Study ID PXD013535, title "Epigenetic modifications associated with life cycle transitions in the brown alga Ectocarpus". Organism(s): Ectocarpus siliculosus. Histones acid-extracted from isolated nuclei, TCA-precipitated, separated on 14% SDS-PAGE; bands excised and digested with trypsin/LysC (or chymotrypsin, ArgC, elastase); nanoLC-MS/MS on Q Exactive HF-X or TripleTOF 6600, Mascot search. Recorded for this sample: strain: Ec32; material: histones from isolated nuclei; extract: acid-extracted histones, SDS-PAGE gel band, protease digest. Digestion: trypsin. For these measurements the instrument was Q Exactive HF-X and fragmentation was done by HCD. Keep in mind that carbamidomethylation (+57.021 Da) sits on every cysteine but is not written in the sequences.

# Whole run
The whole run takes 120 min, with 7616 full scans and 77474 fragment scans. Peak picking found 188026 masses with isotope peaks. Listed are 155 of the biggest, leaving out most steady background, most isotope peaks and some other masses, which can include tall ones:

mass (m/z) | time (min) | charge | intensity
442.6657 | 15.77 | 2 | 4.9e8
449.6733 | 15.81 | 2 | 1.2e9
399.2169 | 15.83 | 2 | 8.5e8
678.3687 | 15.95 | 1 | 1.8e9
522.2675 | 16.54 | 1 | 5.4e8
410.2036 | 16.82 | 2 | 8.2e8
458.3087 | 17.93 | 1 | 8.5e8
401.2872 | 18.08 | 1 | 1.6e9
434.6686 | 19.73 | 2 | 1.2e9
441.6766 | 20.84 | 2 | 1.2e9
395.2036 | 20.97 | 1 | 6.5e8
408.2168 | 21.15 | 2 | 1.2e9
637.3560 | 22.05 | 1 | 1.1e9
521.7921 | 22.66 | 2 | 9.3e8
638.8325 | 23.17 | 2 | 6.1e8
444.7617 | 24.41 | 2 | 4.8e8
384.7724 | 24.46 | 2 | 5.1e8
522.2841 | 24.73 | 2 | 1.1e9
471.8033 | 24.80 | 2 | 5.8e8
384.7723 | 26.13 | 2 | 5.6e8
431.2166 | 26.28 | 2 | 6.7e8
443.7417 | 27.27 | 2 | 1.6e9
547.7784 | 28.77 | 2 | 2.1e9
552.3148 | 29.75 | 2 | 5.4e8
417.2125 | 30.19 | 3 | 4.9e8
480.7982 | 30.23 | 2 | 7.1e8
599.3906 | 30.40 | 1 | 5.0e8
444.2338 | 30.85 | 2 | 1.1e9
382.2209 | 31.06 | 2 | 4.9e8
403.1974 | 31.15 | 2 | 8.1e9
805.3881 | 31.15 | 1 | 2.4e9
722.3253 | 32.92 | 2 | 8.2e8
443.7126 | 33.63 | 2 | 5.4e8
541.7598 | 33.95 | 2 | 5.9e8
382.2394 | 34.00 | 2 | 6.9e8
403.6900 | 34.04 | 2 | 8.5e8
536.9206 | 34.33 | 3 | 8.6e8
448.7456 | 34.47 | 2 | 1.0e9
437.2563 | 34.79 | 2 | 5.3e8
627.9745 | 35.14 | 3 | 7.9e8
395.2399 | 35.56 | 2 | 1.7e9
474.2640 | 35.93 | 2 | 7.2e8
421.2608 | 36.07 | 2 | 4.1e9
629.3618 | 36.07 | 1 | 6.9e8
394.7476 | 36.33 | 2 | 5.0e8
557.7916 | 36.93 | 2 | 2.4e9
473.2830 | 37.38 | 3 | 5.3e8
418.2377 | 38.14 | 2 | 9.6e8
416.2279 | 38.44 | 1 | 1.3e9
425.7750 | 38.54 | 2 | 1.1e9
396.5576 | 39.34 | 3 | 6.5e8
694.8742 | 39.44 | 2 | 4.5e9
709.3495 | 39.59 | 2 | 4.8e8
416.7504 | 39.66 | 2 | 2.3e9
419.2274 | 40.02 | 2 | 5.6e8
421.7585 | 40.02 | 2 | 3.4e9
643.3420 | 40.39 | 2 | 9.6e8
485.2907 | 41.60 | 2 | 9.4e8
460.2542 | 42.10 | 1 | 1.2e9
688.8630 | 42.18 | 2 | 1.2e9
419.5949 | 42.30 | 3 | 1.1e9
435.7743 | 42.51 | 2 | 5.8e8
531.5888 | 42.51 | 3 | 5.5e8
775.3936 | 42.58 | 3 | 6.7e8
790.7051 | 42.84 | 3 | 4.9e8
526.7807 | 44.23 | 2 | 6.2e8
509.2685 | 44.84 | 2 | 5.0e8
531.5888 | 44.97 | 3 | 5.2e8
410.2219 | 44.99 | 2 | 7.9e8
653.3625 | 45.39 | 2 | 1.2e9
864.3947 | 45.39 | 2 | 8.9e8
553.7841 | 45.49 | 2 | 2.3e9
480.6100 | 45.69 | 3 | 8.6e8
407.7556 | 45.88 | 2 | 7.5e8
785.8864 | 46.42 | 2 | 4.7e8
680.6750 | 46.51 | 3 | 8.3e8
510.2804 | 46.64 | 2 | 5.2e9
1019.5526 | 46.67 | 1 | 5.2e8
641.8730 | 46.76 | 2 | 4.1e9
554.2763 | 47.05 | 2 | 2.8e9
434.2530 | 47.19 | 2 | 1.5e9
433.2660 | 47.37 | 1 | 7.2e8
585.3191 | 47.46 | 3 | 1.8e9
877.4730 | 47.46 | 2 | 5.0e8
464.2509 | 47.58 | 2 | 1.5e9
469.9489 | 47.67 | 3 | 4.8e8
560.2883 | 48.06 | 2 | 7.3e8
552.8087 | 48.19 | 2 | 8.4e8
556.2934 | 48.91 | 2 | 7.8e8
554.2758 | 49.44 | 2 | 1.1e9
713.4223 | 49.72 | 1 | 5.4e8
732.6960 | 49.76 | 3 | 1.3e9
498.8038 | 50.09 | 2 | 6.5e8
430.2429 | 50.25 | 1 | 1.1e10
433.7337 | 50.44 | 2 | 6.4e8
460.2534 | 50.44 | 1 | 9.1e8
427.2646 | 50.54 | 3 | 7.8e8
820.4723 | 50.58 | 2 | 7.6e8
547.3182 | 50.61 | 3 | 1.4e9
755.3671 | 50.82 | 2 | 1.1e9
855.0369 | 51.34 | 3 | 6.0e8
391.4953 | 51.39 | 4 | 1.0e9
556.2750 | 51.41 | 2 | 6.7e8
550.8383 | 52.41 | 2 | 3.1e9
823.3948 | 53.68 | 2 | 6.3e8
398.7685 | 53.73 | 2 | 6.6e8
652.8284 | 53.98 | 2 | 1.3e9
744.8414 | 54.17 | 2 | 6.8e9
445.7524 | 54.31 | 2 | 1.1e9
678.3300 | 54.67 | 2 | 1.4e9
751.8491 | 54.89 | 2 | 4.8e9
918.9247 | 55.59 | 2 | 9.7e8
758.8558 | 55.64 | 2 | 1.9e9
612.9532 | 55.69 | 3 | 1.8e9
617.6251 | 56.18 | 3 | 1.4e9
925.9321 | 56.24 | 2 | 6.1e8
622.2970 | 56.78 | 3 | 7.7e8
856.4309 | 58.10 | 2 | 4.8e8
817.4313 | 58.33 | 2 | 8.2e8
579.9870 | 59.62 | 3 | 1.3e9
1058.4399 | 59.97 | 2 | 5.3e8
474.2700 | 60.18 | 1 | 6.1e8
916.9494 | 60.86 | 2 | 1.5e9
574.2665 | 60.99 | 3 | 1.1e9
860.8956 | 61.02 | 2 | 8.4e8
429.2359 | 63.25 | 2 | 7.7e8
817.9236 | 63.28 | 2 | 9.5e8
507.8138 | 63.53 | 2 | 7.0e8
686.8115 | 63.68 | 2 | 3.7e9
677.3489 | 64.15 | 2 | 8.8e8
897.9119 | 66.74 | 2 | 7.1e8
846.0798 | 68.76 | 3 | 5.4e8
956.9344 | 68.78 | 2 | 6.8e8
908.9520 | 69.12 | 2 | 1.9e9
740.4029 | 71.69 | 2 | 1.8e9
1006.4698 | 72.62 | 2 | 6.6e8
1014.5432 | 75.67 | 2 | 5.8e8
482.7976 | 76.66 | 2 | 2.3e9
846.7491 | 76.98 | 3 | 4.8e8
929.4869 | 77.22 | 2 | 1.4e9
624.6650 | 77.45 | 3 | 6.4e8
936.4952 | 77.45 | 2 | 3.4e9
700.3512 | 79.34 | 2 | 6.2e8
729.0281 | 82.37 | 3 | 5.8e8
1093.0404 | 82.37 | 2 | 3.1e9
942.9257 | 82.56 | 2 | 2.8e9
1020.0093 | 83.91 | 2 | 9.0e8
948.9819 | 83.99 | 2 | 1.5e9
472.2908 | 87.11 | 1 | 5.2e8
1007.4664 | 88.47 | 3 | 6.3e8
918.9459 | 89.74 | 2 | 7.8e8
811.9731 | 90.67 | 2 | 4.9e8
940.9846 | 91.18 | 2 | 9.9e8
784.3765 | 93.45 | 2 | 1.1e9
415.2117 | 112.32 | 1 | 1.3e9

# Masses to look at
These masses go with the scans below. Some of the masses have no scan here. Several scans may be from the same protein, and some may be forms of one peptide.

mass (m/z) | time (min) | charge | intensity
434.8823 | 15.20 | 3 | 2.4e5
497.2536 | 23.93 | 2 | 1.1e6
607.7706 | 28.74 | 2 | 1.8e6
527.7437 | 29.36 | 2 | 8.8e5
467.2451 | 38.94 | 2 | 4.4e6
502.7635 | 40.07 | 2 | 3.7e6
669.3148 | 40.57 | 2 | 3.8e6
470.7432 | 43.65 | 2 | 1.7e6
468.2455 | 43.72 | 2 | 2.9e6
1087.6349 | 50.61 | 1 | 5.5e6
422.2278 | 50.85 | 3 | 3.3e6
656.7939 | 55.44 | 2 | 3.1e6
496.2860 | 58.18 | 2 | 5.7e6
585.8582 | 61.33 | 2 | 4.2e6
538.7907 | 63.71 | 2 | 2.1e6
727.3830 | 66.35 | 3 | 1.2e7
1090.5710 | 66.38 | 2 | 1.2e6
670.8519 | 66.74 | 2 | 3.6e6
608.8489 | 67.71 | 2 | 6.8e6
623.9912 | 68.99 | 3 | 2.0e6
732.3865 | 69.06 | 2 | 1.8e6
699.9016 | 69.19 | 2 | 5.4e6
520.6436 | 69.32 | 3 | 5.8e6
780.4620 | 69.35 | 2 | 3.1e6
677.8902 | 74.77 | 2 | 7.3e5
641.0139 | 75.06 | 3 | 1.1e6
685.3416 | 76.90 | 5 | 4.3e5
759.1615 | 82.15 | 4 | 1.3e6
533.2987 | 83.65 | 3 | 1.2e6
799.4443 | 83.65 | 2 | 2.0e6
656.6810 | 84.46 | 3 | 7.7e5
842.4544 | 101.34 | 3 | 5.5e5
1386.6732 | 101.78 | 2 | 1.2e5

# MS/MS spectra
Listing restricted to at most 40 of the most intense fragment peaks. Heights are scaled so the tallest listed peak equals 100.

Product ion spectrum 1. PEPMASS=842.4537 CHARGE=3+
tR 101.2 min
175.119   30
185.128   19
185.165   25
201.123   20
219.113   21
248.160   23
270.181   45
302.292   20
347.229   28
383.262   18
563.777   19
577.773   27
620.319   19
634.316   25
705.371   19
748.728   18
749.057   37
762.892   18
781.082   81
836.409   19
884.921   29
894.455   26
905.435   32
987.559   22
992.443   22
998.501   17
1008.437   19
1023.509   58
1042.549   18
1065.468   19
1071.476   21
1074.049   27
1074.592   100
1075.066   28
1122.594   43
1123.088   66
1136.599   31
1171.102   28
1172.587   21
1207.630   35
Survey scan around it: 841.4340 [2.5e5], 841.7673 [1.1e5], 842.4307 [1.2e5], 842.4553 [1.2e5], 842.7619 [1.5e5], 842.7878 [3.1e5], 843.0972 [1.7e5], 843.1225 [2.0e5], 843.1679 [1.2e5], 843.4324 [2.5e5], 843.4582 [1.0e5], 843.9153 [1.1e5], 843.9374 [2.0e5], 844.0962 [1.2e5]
Assignments:
248.160  y2 +TK
347.229  y3 +V
987.559  y9
1074.592  y10 +S
1074.049  y18^2+
1122.594  y19^2+ +P
748.728  y19^3+
1171.102  y20^2+ +P
185.128  b2 +AL
749.057  y19^3+ M+1
1123.088  y19^2+ M+1
Best match: ALPPPREPFM[Oxidation]WLSGLEDLIVTK [90%]
From: Methionine synthase (MTR, D7FUT0)

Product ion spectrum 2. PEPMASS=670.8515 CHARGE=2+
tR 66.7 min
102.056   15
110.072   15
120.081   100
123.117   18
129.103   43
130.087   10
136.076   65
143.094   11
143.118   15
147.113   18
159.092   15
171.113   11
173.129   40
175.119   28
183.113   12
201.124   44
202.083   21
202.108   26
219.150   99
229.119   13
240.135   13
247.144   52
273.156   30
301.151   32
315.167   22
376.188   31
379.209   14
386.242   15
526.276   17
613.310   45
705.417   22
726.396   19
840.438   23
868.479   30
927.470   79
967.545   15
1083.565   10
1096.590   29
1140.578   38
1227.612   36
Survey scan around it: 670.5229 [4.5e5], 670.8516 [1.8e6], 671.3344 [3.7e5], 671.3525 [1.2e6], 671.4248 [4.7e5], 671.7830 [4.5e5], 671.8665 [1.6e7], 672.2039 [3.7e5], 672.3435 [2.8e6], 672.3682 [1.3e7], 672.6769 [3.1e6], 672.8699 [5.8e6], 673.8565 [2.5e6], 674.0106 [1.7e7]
Assignments:
175.119  y1 +R
379.209  y3 +GF
526.276  y4 +F
613.310  y5 +S
726.396  y6 +L
840.438  y7 +N
927.470  y8 +S
1083.565  y10 +GV
1140.578  y11 +G
1227.612  y12 +S
201.124  b2 +IS
315.167  b4 +GG
183.113  b2-18
240.135  b3-18
173.129  a2
202.083  int SN
301.151  int VSN
120.081  imm F
Best match: ISGGVSNLSFGFR [99%]
From: Methionine synthase (MTR, D7FUT0)

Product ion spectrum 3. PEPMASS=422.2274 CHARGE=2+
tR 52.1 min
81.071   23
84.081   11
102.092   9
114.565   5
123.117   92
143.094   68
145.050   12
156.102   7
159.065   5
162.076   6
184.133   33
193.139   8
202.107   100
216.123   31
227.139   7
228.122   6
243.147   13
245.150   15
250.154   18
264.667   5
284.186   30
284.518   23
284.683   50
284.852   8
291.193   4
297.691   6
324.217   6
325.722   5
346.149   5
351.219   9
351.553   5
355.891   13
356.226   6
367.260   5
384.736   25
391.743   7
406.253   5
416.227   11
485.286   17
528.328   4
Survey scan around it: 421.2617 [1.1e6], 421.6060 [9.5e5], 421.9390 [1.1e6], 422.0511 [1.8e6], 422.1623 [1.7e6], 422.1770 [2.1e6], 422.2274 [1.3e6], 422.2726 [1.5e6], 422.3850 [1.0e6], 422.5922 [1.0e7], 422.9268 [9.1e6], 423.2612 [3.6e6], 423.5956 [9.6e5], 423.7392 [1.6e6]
Assignments: none
Best match: not identified

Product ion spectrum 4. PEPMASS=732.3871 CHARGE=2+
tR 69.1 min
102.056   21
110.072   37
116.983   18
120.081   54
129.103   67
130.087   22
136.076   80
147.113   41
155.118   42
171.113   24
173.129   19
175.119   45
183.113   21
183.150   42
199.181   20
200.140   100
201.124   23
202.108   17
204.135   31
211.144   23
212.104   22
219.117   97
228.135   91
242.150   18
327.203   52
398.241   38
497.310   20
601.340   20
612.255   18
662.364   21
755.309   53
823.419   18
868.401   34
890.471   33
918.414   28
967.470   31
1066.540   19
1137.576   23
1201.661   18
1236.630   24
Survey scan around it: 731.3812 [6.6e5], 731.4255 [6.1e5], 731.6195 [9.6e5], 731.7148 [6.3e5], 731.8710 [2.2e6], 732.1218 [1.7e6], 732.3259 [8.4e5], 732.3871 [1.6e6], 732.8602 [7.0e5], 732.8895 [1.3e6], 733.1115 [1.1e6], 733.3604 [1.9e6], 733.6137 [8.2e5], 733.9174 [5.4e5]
Assignments:
147.113  y1 +K
755.309  y6
868.401  y7 +L
967.470  y8 +V
1066.540  y9 +V
1137.576  y10 +A
228.135  b2 +NI
327.203  b3 +V
398.241  b4 +A
497.310  b5 +V
129.103  y1-18
130.087  y1-17
200.140  a2
171.113  int VA
136.076  imm Y
Best match: NIVAVVLGCNNYK [99%]
From: Methionine synthase (MTR, D7FUT0)

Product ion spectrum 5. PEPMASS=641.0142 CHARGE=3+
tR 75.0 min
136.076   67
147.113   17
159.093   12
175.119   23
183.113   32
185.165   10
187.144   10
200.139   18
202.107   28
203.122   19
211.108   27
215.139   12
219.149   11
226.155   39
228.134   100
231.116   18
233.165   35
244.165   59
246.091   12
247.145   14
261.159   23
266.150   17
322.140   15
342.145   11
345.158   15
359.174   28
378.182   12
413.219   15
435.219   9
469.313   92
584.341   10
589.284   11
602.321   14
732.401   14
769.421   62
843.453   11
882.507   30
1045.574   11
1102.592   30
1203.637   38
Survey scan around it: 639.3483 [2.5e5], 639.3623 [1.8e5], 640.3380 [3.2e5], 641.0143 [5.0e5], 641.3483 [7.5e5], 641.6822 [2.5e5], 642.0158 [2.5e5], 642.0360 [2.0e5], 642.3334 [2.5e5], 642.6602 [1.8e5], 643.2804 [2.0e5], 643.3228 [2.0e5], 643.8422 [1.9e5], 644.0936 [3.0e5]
Assignments:
147.113  y1 +K
244.165  y2 +P
469.313  y4 +PK
584.341  y5 +D
769.421  y7 +GQ
882.507  y8 +L
1045.574  y9 +Y
1102.592  y10 +G
1203.637  y11 +T
602.321  y11^2+
732.401  y13^2+ +FL
228.134  b2 +LN
359.174  b3 +M
226.155  y2-18
211.108  b2-17
342.145  b3-17
200.139  a2
187.144  int LT-28
203.122  int MV-28
215.139  int LT
219.149  int VF-28
231.116  int MV
233.165  int FL-28
246.091  int NM
247.145  int VF
261.159  int FL
322.140  int TGY
345.158  int NMV
378.182  int MVF
136.076  imm Y
Best match: LNMVFLTGYLGQDPKPK [99%]
From: Single-stranded DNA-binding protein (Esi_0004_0157, D8LMF5)

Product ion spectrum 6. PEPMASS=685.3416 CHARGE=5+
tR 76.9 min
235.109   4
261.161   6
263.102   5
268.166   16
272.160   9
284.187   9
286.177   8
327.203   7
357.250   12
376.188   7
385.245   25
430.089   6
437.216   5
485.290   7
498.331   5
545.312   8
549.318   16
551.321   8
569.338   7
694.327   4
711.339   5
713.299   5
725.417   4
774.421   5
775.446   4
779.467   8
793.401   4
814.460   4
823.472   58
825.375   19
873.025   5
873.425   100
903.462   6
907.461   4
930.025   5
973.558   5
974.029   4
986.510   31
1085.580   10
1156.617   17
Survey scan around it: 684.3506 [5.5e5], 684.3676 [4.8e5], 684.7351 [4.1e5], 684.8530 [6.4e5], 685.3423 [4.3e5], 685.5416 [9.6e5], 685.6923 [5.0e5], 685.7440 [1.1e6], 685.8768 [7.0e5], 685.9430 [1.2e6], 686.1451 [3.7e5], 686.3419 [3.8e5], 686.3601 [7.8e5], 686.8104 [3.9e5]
Assignments: none
Best match: no reliable match
A peptide near this m/z would explain some peaks: ITAVIPYFGYAR, charge 2, m/z 685.88; its peaks: b3 286.177, b4 385.245, b5 498.331, y7 873.425, y8 986.510, y9 1085.580, y10 1156.617

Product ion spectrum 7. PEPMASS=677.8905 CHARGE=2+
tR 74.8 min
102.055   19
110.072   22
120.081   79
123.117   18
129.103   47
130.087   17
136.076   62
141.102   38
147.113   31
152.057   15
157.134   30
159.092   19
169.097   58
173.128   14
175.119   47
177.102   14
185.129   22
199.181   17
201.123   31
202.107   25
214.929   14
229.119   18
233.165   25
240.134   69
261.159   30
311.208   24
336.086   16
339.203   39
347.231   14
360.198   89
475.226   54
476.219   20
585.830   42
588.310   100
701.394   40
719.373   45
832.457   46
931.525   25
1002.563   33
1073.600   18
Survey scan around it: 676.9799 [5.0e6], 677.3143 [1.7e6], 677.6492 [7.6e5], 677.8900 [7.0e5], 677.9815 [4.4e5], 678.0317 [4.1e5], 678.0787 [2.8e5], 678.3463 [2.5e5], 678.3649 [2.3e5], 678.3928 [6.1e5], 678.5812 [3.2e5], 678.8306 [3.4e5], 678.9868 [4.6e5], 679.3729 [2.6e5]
Assignments:
147.113  y1 +K
347.231  y3 +SL
719.373  y6 +GWE
832.457  y7 +I
931.525  y8 +V
1002.563  y9 +A
1073.600  y10 +A
585.830  y11^2+ +P
185.129  b2 +LA
129.103  y1-18
130.087  y1-17
157.134  a2
240.134  int APA
339.203  int PAAV
102.055  imm E
159.092  imm W
Best match: LAPAAVIGWESLK [99%]
From: Nucleoporin Nup54 alpha-helical domain-containing protein (Esi_0108_0009, D7FHF5)

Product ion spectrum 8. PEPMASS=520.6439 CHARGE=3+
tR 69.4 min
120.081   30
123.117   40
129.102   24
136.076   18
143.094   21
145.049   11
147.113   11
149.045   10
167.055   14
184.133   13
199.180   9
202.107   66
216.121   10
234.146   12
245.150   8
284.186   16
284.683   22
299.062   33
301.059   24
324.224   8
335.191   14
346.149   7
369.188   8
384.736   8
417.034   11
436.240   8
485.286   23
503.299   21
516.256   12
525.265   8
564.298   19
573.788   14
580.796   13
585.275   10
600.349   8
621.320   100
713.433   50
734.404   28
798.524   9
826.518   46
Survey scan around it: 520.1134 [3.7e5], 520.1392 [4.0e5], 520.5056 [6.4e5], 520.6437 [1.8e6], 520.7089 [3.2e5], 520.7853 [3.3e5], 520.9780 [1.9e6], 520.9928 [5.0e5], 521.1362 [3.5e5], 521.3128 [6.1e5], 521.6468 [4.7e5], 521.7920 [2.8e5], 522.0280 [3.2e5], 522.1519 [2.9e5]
Assignments:
147.113  y1 +K
234.146  y2 +S
335.191  y3 +T
436.240  y4 +T
564.298  y6 +GA
621.320  y7 +G
734.404  y8 +I
503.299  b5
600.349  b6 +P
713.433  b7 +L
826.518  b8 +L
129.102  y1-18
485.286  b5-18
798.524  a8
120.081  imm F
Best match: GGFKLPLLIGGATTSK [99%]
From: Methionine synthase (MTR, D7FUT0)

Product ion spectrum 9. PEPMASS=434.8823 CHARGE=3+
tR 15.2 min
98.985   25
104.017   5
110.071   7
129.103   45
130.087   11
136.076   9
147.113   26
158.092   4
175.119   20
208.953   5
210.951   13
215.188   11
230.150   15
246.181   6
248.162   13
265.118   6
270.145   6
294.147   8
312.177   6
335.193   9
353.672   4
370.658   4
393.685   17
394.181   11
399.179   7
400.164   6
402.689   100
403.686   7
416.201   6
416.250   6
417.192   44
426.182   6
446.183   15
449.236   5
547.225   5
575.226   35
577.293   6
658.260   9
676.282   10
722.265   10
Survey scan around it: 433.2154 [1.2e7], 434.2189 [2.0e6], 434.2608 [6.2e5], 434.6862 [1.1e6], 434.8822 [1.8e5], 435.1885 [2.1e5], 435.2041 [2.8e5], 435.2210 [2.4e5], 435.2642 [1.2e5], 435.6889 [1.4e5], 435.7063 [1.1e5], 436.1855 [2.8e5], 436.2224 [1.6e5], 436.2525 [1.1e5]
Assignments: none
Best match: no peptide assigned

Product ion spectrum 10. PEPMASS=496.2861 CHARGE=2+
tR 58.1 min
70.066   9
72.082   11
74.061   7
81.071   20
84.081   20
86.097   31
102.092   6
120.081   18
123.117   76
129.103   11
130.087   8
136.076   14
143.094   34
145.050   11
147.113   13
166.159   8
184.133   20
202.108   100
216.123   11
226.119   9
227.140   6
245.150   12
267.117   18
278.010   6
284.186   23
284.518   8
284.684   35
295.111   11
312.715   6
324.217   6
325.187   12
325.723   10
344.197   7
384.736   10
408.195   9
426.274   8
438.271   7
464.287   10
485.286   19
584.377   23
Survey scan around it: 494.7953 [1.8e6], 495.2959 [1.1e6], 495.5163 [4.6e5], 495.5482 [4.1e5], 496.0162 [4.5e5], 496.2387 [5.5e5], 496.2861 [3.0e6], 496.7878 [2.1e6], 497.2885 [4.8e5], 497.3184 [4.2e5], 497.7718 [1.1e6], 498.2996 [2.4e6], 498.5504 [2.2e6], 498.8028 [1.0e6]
Assignments:
147.113  y1 +K
584.377  y5
295.111  b2 +M[Oxidation]F
408.195  b3 +L
129.103  y1-18
130.087  y1-17
344.197  b3-64
267.117  a2
464.287  parent-64^2+
325.187  int PQV
438.271  int LPQV
70.066  imm P
72.082  imm V
84.081  imm K-17
86.097  imm L/I
120.081  imm F
Best match: M[Oxidation]FLPQVIK [90%]
From: Methionine synthase (MTR, D7FUT0)

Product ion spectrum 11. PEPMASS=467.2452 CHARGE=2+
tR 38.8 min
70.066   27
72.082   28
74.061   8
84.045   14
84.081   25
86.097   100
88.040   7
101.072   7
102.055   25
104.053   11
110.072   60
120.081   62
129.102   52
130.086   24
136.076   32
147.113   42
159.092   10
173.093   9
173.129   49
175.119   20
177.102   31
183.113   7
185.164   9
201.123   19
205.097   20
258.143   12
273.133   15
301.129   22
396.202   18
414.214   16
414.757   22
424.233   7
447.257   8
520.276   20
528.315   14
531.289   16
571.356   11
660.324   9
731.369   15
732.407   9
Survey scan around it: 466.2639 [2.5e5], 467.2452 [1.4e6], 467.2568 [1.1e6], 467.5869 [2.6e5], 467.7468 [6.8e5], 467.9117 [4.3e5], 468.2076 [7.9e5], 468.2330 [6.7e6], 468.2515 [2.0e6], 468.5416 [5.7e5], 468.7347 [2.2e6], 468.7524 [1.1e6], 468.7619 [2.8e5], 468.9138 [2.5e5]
Assignments:
147.113  y1 +K
520.276  y4 +PFE
301.129  b2 +HY
414.214  b3 +L
129.102  y1-18
130.086  y1-17
258.143  y2-18
396.202  b3-18
273.133  a2
70.066  imm P
84.045  imm E-18
84.081  imm K-17
86.097  imm L/I
102.055  imm E
110.072  imm H
120.081  imm F
136.076  imm Y
Best match: HYLPFEK [95%]
From: Methionine synthase (MTR, D7FUT0)

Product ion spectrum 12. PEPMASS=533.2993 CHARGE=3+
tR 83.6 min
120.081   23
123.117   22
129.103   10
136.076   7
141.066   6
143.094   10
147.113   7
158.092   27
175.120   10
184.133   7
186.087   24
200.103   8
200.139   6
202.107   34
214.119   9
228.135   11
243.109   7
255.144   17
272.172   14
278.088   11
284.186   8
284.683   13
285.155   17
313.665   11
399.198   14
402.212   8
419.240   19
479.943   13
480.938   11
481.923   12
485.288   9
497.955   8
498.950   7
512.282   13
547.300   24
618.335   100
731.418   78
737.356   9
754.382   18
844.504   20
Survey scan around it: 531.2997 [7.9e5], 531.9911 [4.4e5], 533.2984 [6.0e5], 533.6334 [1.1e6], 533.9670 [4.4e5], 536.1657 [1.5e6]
Assignments:
175.120  y1 +R
272.172  y2 +P
419.240  y3 +F
547.300  y4 +Q
618.335  y5 +A
731.418  y6 +I
844.504  y7 +L
186.087  b2 +NA
285.155  b3 +V
399.198  b4 +N
512.282  b5 +L
754.382  b7 +NQ
255.144  y2-17
402.212  y3-17
737.356  b7-17
158.092  a2
200.103  int AQ
200.139  int NL-28
214.119  int VN
228.135  int NL
243.109  int NQ
120.081  imm F
Best match: NAVNLNQLIAQFPR [99%]
From: UEV domain-containing protein (Esi_0095_0042, D8LU50)

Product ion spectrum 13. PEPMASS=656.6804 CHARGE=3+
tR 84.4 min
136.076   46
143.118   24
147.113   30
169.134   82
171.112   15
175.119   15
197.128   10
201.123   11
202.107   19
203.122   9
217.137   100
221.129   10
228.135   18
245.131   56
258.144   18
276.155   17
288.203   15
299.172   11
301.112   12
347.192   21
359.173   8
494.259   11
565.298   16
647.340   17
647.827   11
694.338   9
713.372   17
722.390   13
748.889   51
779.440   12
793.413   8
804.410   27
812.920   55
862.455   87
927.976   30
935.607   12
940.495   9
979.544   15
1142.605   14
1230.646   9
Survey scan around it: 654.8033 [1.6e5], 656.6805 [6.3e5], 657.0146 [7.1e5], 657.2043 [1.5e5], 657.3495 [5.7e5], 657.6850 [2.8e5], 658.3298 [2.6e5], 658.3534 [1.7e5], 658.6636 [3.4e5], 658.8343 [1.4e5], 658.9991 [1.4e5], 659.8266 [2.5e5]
Assignments:
147.113  y1 +K
276.155  y2 +E
347.192  y3 +A
494.259  y4 +F
565.298  y5 +A
694.338  y6 +E
793.413  y7 +V
713.372  y12^2+
748.889  y13^2+ +A
812.920  y14^2+ +Q
862.455  y15^2+ +V
927.976  y16^2+ +M
245.131  b2 +IM
258.144  y2-18
647.827  y11-18^2+
804.410  y14-17^2+
217.137  a2
228.135  int VQ
299.172  int VQA
359.173  int MVQ
Best match: IMVQALTDRFVEAFAEK [99%]
From: Methionine synthase (MTR, D7FUT0)

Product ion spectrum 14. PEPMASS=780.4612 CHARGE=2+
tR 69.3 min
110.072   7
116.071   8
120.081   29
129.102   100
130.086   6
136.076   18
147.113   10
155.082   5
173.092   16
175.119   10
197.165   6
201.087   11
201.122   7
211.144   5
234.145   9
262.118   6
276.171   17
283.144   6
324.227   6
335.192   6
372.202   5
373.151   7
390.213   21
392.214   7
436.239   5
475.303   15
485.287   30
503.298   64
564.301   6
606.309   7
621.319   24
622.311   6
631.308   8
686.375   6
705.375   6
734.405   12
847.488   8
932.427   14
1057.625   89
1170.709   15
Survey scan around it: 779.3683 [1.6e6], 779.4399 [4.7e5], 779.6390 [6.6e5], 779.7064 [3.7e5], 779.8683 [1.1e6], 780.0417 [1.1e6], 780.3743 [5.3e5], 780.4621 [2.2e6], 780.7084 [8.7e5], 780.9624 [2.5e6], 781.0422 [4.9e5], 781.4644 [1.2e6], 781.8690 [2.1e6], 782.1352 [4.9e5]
Same neutral mass as scan 8, in a different charge state and at about the same time. The peaks in common include that scan's b5, y1, y2, y3, y4, y6, y7 and y8.
Assignments:
147.113  y1 +K
234.145  y2 +S
335.192  y3 +T
436.239  y4 +T
564.301  y6 +GA
621.319  y7 +G
734.405  y8 +I
847.488  y9 +L
1057.625  y11 +PL
1170.709  y12 +L
262.118  b3 +GGF
390.213  b4 +K
503.298  b5 +L
129.102  y1-18
130.086  y1-17
372.202  b4-18
485.287  b5-18
475.303  a5
155.082  int AT-18
173.092  int AT
211.144  int LP
276.171  int FK
324.227  int LPL
120.081  imm F
Best match: GGFKLPLLIGGATTSK [99%]
From: Methionine synthase (MTR, D7FUT0)

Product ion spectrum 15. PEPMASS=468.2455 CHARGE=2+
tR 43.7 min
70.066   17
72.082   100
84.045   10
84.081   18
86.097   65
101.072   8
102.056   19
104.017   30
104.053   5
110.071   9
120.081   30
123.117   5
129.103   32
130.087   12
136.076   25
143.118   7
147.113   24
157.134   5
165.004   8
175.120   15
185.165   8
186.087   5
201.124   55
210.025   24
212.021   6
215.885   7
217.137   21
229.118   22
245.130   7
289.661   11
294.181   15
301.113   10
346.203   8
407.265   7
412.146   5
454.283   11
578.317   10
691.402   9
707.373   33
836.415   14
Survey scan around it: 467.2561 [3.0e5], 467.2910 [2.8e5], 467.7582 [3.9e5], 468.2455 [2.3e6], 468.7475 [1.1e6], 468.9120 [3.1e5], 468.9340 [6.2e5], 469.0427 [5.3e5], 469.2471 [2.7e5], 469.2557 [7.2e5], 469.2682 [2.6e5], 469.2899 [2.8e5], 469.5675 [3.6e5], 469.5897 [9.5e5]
Assignments:
147.113  y1 +K
294.181  y2 +F
407.265  y3 +L
707.373  y6 +GQD
836.415  y7 +E
229.118  b2 +VE
129.103  y1-18
130.087  y1-17
201.124  a2
186.087  int GQ
301.113  int GQD
72.082  imm V
84.045  imm E-18
84.081  imm K-17
86.097  imm L/I
101.072  imm Q
102.056  imm E
120.081  imm F
Best match: VEGQDLFK [99%]
From: Methionine synthase (MTR, D7FUT0)

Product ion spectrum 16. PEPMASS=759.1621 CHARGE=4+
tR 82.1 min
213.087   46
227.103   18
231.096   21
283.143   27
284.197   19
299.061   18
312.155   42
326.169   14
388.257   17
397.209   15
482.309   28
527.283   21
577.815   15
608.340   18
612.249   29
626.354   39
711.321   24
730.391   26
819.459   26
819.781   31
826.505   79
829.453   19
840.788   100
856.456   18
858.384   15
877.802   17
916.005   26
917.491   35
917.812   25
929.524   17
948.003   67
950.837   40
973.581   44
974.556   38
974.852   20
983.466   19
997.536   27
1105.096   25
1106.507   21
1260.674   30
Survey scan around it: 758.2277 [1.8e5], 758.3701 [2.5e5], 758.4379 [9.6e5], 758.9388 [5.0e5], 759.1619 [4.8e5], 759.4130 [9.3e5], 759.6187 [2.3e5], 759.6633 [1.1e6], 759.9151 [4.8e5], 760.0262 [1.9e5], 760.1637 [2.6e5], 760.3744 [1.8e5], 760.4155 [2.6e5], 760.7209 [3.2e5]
Assignments:
388.257  y4
826.505  y8
973.581  y9 +F
948.003  y17^2+
997.536  y18^2+ +V
1105.096  y20^2+ +SK
1260.674  y23^2+ +PDV
840.788  y23^3+
917.491  y25^3+ +TE
284.197  b3 +IAV
916.005  y17-64^2+
312.155  int PDV
527.283  int PDVSK
626.354  int PDVSKV
Best match: IAVTEPDVSKVPFM[Oxidation]IDSSKFPIVEAGLK [90%]
From: Methionine synthase (MTR, D7FUT0)

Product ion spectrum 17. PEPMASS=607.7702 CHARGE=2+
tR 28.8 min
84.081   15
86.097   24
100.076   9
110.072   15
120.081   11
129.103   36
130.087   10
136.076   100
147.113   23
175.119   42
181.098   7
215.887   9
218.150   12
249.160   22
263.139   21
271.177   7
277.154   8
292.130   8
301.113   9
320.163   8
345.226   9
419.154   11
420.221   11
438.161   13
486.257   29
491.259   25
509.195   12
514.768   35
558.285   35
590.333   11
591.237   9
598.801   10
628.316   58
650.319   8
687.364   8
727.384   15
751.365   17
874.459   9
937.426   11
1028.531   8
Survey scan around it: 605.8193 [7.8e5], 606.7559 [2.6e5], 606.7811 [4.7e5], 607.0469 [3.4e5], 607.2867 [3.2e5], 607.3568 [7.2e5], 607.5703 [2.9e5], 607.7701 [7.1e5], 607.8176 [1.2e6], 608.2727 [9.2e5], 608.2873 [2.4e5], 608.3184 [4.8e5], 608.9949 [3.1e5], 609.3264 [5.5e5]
Assignments:
147.113  y1 +K
218.150  y2 +A
650.319  y6
751.365  y7 +T
129.103  y1-18
130.087  y1-17
687.364  y7-64
84.081  imm K-17
136.076  imm Y
Best match: GDYQTAM[Oxidation]DVAK [75%] / other [25%]
From: Methionine synthase (MTR, D7FUT0), if the peptide is right
Probably mixed in: VSGPFVHAASSR, charge 2, m/z 607.82; its peaks: y1 175.119, y4 420.221, y5 491.259, y6 628.316, y7 727.384, y10 1028.531

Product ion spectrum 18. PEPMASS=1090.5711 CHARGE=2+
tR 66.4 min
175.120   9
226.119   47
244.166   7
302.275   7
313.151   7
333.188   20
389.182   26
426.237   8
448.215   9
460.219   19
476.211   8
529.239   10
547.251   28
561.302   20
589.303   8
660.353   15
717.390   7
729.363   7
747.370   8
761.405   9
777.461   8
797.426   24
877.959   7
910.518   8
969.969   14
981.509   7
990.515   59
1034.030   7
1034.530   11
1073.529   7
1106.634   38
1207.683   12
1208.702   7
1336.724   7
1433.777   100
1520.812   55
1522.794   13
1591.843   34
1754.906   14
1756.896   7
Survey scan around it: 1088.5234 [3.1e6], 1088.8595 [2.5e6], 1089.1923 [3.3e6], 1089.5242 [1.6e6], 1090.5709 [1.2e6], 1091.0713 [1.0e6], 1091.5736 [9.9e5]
Assignments:
175.120  y1 +R
333.188  y3 +AS
448.215  y4 +D
561.302  y5 +L
797.426  y7 +HV
910.518  y8 +I
1106.634  y10 +PV
1207.683  y11 +T
1336.724  y12 +E
1433.777  y13 +P
717.390  y13^2+
1520.812  y14 +S
1591.843  y15 +A
1754.906  y16 +Y
877.959  y16^2+
990.515  y18^2+ +PQ
1034.030  y19^2+ +S
426.237  b4
589.303  b5 +Y
747.370  b7 +AS
660.353  y12-17^2+
981.509  y18-18^2+
729.363  b7-18
226.119  int PQ
313.151  int SPQ
389.182  int PQY
460.219  int PQYA
547.251  int PQYAS
1034.530  y19^2+ M+1
Best match: ISPQYASPETPVIHVLDASR [99%]
From: Methionine synthase (MTR, D7FUT0)

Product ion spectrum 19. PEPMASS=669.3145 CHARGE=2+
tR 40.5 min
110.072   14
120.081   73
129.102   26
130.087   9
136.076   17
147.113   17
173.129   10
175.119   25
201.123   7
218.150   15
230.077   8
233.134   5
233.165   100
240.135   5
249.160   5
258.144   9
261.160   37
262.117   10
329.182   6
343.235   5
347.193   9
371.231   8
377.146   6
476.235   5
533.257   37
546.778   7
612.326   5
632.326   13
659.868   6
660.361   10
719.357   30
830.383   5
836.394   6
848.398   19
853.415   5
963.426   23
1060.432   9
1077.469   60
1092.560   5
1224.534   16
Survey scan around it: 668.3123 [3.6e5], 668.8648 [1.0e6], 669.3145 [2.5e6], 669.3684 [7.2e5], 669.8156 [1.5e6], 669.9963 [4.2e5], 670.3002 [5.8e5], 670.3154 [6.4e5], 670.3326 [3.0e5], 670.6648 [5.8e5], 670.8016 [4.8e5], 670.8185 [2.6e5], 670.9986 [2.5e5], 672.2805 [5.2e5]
Assignments:
147.113  y1 +K
218.150  y2 +A
347.193  y3 +E
476.235  y4 +E
533.257  y5 +G
632.326  y6 +V
719.357  y7 +S
848.398  y8 +E
963.426  y9 +D
1077.469  y10 +N
1224.534  y11 +F
261.160  b2 +IF
129.102  y1-18
130.087  y1-17
201.123  y2-17
329.182  y3-18
830.383  y8-18
233.165  a2
230.077  int ND
262.117  int FN
377.146  int FND
120.081  imm F
Best match: IFNDESVGEEAK [99%]
From: Methionine synthase (MTR, D7FUT0)

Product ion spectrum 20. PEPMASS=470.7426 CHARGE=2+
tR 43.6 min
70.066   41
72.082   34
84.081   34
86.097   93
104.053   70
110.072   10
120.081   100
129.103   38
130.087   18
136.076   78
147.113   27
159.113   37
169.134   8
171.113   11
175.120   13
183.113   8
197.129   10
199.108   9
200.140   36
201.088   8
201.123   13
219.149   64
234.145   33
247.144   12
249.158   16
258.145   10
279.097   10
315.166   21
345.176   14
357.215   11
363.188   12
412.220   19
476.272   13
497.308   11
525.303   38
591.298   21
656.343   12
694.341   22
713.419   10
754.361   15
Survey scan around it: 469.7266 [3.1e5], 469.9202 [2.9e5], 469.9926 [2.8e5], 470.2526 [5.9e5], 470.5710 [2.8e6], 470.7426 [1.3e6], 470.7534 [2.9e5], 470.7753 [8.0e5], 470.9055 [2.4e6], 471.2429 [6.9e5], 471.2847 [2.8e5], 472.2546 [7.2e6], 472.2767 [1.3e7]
Assignments:
147.113  y1 +K
694.341  y6
247.144  b2 +FV
129.103  y1-18
130.087  y1-17
258.145  y2-18
219.149  a2
72.082  imm V
84.081  imm K-17
120.081  imm F
Best match: FVEAFAEK [90%]
From: Methionine synthase (MTR, D7FUT0)
Probably mixed in: KGEPIMYDIESK, charge 3, m/z 470.57; its peaks: y2 234.145, b3 315.166, y3 363.188, b4 412.220, y4 476.272, b5 525.303, y5 591.298, b6 656.343, y6 754.361

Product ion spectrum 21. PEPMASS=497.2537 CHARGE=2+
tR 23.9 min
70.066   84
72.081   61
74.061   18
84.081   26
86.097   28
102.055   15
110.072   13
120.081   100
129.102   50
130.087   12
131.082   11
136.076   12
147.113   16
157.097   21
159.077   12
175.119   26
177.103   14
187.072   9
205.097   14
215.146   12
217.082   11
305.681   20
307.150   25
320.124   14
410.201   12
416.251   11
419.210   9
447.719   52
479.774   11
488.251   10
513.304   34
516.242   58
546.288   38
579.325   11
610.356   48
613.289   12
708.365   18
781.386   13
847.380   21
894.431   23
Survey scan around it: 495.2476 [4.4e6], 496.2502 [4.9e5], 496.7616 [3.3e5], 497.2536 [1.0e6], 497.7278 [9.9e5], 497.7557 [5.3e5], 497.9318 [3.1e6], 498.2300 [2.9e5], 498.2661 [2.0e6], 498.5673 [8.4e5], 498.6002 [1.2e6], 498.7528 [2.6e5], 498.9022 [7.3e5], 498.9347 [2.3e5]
Assignments:
175.119  y1 +R
579.325  y4 +EFK
708.365  y5 +E
419.210  y6^2+ +E
894.431  y7 +G
447.719  y7^2+
157.097  b2 +VG
410.201  b7^2+
129.102  a2
488.251  parent-18^2+
72.081  imm V
84.081  imm K-17
102.055  imm E
120.081  imm F
Best match: VGEEEFKR [99%]
From: Methionine synthase (MTR, D7FUT0)
Probably mixed in: KDSGGAPPATPPPATK, charge 3, m/z 497.93; its peaks: y1 147.113, y4 416.251, y5 513.304, b6 516.242, y6 610.356, b9 781.386

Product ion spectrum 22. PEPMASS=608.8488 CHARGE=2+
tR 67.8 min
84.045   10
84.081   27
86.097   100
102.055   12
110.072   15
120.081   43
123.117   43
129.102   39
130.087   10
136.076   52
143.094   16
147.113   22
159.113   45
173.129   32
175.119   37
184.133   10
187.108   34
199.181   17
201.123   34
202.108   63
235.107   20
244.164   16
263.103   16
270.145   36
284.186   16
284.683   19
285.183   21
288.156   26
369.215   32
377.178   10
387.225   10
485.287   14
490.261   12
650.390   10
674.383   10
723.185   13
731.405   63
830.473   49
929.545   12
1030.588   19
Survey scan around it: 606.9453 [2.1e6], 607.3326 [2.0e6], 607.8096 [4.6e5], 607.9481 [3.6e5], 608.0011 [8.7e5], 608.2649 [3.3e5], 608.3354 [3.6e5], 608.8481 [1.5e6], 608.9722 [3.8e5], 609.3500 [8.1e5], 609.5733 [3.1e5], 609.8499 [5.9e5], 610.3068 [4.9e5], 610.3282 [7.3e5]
Assignments:
175.119  y1 +R
377.178  y3 +SD
490.261  y4 +L
674.383  y6 +AL
731.405  y7 +G
830.473  y8 +V
929.545  y9 +V
1030.588  y10 +T
187.108  b2 +SV
288.156  b3 +T
387.225  b4 +V
270.145  b3-18
369.215  b4-18
159.113  a2
173.129  int VT-28
201.123  int VT
86.097  imm L/I
Best match: SVTVVGALLSDR [99%]
From: Methionine synthase (MTR, D7FUT0)

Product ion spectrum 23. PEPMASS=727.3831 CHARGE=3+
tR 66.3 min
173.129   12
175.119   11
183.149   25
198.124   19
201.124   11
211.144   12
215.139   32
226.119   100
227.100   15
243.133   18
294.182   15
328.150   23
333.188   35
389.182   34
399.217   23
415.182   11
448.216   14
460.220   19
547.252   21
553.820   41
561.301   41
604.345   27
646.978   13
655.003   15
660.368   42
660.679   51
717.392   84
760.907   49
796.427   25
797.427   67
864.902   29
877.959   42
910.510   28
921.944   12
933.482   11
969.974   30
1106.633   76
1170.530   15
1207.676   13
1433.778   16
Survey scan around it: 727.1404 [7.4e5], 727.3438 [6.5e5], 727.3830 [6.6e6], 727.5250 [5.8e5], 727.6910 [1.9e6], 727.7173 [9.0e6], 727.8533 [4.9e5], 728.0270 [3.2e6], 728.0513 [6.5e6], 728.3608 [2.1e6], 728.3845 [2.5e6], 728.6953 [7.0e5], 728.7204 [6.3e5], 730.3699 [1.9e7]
The same neutral mass as scan 18, at another charge and at about the same time. Recurring here: scan 18's y5, y7, y8, y10, y11, y13, y13^2+ and y16^2+.
Assignments:
175.119  y1 +R
333.188  y3 +AS
448.216  y4 +D
561.301  y5 +L
660.368  y6 +V
797.427  y7 +H
399.217  y7^2+
910.510  y8 +I
1106.633  y10 +PV
553.820  y10^2+
1207.676  y11 +T
604.345  y11^2+
1433.778  y13 +PE
717.392  y13^2+
760.907  y14^2+ +S
796.427  y15^2+ +A
877.959  y16^2+ +Y
660.679  y18^3+ +PQ
201.124  b2 +IS
933.482  y17-17^2+
173.129  a2
198.124  int PQ-28
226.119  int PQ
328.150  int PET
389.182  int PQY
415.182  int SPET
460.220  int PQYA
547.252  int PQYAS
Best match: ISPQYASPETPVIHVLDASR [99%]
From: Methionine synthase (MTR, D7FUT0)

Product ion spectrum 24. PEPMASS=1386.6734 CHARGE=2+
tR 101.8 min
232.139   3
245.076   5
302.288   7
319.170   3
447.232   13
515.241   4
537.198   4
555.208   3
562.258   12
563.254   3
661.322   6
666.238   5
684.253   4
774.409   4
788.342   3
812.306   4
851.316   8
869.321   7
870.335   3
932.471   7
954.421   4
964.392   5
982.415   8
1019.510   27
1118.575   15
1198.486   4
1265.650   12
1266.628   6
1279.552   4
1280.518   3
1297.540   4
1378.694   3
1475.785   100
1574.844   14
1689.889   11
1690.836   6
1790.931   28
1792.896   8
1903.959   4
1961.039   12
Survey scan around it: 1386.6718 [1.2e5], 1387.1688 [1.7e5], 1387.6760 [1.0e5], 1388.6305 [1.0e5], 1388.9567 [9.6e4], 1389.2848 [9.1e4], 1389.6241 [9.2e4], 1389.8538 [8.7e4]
Assignments:
232.139  y2 +GR
319.170  y3 +S
447.232  y4 +Q
562.258  y5 +D
661.322  y6 +V
774.409  y7 +L
932.471  y9 +GT
1019.510  y10 +S
1118.575  y11 +V
1265.650  y12 +F
1475.785  y14 +PL
1574.844  y15 +V
1689.889  y16 +D
1790.931  y17 +T
1961.039  y19 +GI
555.208  b4
684.253  b5 +E
812.306  b6 +Q
869.321  b7 +G
982.415  b8 +I
1198.486  b10 +TD
1297.540  b11 +V
537.198  b4-18
666.238  b5-18
851.316  b7-18
964.392  b8-18
1279.552  b11-18
1280.518  b11-17
954.421  a8
245.076  int DE
Best match: EYFDEQGITDVPLFVSGTLVDQSGR [99%]
From: Methionine synthase (MTR, D7FUT0)

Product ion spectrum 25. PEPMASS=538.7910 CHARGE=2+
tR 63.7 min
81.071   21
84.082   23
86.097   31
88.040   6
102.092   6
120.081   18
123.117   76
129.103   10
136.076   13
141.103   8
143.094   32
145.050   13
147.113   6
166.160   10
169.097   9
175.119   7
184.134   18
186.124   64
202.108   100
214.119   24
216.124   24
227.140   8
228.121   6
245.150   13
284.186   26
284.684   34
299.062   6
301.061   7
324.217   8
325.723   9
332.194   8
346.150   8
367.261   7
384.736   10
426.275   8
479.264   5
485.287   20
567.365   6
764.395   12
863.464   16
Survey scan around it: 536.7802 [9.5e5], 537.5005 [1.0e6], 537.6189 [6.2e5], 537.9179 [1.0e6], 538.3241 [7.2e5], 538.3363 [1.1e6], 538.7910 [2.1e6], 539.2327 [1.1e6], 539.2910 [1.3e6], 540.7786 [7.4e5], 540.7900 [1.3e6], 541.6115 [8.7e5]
Assignments:
147.113  y1 +K
332.194  y4 +GAG
479.264  y5 +F
764.395  y8 +GDL
863.464  y9 +V
214.119  b2 +NV
129.103  y1-18
186.124  a2
84.082  imm K-17
86.097  imm L/I
88.040  imm D
120.081  imm F
Best match: NVVGDLFGAGK [90%]
From: Methionine synthase (MTR, D7FUT0)

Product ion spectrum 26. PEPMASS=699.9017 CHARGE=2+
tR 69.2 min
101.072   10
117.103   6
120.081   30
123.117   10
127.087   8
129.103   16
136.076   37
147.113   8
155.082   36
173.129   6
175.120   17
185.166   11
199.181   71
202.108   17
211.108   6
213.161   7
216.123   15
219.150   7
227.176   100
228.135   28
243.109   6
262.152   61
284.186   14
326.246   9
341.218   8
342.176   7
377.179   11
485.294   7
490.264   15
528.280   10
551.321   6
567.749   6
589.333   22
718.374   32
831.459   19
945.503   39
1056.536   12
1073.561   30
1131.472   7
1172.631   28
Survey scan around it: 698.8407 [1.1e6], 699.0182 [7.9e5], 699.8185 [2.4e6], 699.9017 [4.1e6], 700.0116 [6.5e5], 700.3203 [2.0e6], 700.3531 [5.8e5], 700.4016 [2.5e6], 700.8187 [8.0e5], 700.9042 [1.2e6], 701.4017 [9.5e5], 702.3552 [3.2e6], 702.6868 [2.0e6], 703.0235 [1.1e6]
Assignments:
175.120  y1 +R
262.152  y2 +S
377.179  y3 +D
490.264  y4 +L
589.333  y5 +V
718.374  y6 +E
831.459  y7 +L
945.503  y8 +N
1073.561  y9 +Q
1172.631  y10 +V
227.176  b2 +IL
326.246  b3 +V
1056.536  y9-17
528.280  y9-18^2+
551.321  b5-17
199.181  a2
185.166  int LV-28
213.161  int LV
228.135  int VQ
243.109  int QN
341.218  int LVQ
342.176  int VQN
101.072  imm Q
Best match: ILVQNLEVLDSR [99%]
From: Single-stranded DNA-binding protein (Esi_0004_0157, D8LMF5)

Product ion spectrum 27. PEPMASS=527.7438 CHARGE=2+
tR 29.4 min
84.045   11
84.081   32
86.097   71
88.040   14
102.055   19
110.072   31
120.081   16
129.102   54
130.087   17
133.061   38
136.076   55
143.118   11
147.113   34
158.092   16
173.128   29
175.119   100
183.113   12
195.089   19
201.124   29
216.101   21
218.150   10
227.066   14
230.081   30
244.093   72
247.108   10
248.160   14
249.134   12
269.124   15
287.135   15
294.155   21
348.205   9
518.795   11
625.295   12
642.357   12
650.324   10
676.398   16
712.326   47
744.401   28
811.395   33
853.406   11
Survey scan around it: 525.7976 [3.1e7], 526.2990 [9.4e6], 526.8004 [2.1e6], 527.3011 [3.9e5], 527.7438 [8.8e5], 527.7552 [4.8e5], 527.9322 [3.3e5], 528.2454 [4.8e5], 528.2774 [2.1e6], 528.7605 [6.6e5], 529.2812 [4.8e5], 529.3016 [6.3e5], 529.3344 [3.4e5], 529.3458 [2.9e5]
Assignments:
175.119  y1 +R
625.295  y5
712.326  y6 +S
811.395  y7 +V
244.093  b2 +DQ
158.092  y1-17
287.135  y2-17
227.066  b2-17
88.040  a1
216.101  a2
84.045  imm E-18
102.055  imm E
136.076  imm Y
Best match: DQVSSYAER [99%]
From: Methionine synthase (MTR, D7FUT0)

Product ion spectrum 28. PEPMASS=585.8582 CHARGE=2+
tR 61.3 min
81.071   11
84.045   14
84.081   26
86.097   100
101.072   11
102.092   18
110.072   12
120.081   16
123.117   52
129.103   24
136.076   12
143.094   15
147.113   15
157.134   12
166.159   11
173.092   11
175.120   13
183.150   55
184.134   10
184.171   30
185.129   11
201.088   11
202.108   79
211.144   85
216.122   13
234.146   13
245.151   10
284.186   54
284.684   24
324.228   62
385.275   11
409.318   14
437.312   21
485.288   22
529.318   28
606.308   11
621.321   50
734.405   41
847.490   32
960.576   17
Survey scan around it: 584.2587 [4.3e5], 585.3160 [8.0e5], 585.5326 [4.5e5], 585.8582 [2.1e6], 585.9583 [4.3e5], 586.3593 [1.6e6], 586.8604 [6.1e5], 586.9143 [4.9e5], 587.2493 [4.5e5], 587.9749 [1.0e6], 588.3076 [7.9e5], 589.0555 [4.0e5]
Compared with scan 14, the neutral mass is about 389.21 Da lighter. Shared peaks include that scan's y1, y2, y7, y8 and y9.
Assignments:
147.113  y1 +K
234.146  y2 +S
621.321  y7
734.405  y8 +I
847.490  y9 +L
960.576  y10 +L
529.318  y11^2+ +P
211.144  b2 +LP
324.228  b3 +L
437.312  b4 +L
129.103  y1-18
183.150  a2
409.318  a4
173.092  int AT
84.081  imm K-17
86.097  imm L/I
Best match: LPLLIGGATTSK [95%] / IPLLIGGATTSK [5%]
Mass alone cannot separate the I and L versions.
From: Methionine synthase (MTR, D7FUT0)

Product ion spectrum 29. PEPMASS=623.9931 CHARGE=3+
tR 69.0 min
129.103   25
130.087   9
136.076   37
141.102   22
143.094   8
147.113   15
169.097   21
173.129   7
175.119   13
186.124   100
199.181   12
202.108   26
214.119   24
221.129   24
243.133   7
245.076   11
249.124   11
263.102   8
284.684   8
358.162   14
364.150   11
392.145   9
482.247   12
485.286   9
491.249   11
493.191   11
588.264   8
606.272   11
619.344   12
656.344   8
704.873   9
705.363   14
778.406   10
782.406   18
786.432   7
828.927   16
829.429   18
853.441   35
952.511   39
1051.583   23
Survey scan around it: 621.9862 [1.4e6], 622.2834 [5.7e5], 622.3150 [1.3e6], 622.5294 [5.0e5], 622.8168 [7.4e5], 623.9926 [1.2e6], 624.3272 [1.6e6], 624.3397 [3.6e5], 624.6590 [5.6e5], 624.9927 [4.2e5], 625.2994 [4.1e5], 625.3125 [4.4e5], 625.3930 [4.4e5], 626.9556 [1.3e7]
Assignments:
147.113  y1 +K
491.249  y4 +DQT
619.344  y5 +K
782.406  y6 +Y
853.441  y7 +A
952.511  y8 +V
1051.583  y9 +V
704.873  y12^2+ +DEL
778.406  y13^2+ +F
828.927  y14^2+ +T
214.119  b2 +NV
129.103  y1-18
130.087  y1-17
186.124  a2
221.129  int TF-28
243.133  int EL
245.076  int DE
249.124  int TF
263.102  int FD
358.162  int DEL
364.150  int TFD
392.145  int FDE
493.191  int TFDE
136.076  imm Y
829.429  y14^2+ M+1
Best match: NVTFDELVVAYKDQTK [99%]
From: Methionine synthase (MTR, D7FUT0)

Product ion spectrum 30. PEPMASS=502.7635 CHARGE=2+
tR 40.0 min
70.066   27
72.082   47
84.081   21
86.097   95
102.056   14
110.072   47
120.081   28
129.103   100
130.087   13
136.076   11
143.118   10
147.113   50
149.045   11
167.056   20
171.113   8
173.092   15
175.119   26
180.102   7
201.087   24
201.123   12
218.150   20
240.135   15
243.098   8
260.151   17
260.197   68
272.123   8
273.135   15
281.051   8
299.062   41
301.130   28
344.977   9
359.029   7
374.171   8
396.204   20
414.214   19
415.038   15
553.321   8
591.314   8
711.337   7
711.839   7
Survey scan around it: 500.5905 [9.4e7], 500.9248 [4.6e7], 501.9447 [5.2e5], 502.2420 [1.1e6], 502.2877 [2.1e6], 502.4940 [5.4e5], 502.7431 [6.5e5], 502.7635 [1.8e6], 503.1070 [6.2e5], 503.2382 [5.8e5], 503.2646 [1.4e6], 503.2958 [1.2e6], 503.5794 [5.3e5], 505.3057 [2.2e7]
Assignments: none
Best match: unassigned

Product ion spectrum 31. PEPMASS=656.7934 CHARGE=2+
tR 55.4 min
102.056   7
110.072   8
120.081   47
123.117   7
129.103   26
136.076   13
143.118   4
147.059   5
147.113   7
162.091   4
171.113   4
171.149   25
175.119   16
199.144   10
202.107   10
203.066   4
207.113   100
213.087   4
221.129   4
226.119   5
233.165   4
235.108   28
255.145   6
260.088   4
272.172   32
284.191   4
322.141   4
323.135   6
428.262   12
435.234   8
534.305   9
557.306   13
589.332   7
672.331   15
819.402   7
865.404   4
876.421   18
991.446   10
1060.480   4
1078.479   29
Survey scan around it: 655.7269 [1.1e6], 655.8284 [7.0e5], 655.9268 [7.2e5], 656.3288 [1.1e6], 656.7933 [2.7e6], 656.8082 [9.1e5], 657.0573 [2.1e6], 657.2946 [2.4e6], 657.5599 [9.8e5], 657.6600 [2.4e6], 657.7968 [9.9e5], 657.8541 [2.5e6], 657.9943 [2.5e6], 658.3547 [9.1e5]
Assignments:
175.119  y1 +R
272.172  y2 +P
428.262  y4 +GV
557.306  y5 +E
672.331  y6 +D
819.402  y7 +F
876.421  y8 +G
991.446  y9 +D
1078.479  y10 +S
235.108  b2 +SF
322.141  b3 +S
255.145  y2-17
1060.480  y10-18
207.113  a2
203.066  int SD
260.088  int SDG
102.056  imm E
120.081  imm F
Best match: SFSDGFDEGVPR [99%]
From: Single-stranded DNA-binding protein (Esi_0004_0157, D8LMF5)

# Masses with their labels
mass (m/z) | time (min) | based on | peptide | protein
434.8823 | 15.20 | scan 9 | no label | -
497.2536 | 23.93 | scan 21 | VGEEEFKR | MTR
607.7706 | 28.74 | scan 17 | GDYQTAM[Oxidation]DVAK (uncertain) | MTR, if the peptide is right
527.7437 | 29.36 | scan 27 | DQVSSYAER | MTR
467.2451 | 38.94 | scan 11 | HYLPFEK | MTR
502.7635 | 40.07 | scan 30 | no label | -
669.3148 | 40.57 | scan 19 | IFNDESVGEEAK | MTR
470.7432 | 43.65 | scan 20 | FVEAFAEK | MTR
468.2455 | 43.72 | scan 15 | VEGQDLFK | MTR
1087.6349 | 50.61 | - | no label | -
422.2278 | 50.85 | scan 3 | no label | -
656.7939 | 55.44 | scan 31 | SFSDGFDEGVPR | Single-stranded DNA-binding protein (D8LMF5)
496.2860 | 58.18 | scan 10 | M[Oxidation]FLPQVIK | MTR
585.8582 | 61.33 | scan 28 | LPLLIGGATTSK | MTR
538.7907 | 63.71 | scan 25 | NVVGDLFGAGK | MTR
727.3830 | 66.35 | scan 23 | ISPQYASPETPVIHVLDASR | MTR
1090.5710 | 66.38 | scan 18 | ISPQYASPETPVIHVLDASR | MTR
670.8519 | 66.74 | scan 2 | ISGGVSNLSFGFR | MTR
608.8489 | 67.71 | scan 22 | SVTVVGALLSDR | MTR
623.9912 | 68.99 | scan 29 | NVTFDELVVAYKDQTK | MTR
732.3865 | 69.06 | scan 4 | NIVAVVLGCNNYK | MTR
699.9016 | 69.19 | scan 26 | ILVQNLEVLDSR | Single-stranded DNA-binding protein (D8LMF5)
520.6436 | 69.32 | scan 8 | GGFKLPLLIGGATTSK | MTR
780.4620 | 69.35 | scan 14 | GGFKLPLLIGGATTSK | MTR
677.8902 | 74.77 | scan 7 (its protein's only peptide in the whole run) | LAPAAVIGWESLK | Nucleoporin Nup54 alpha-helical domain-containing protein (D7FHF5) (rests on one peptide)
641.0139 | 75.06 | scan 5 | LNMVFLTGYLGQDPKPK | Single-stranded DNA-binding protein (D8LMF5)
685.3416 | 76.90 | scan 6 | no label | -
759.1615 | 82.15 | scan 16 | IAVTEPDVSKVPFM[Oxidation]IDSSKFPIVEAGLK | MTR
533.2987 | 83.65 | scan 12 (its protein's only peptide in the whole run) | NAVNLNQLIAQFPR | UEV domain-containing protein (D8LU50) (rests on one peptide)
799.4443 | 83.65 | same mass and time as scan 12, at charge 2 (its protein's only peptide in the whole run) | NAVNLNQLIAQFPR | UEV domain-containing protein (D8LU50) (rests on one peptide)
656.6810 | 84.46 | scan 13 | IMVQALTDRFVEAFAEK | MTR
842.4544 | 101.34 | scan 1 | ALPPPREPFM[Oxidation]WLSGLEDLIVTK | MTR
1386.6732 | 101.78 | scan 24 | EYFDEQGITDVPLFVSGTLVDQSGR | MTR

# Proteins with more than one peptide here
- Scans 1, 2, 4, 8, 10, 11, 13, 14, 15, 16, 18, 19, 20, 21, 22, 23, 24, 25, 27, 28 and 29: 19 peptides of Methionine synthase (MTR, D7FUT0). These scans cover residues 113-128, 158-182, 293-314, 382-409, 424-431, 521-533, 671-689, 750-762, 810-825, 832-863, 890-896, 959-970, 1083-1099, 1117-1124 and 1195-1203 of its 1224 residues. Scan 17 may belong here too.
- Scans 5, 26 and 31: 3 peptides of Single-stranded DNA-binding protein (Esi_0004_0157, D8LMF5). These scans cover residues 37-65 and 150-161 of its 288 residues.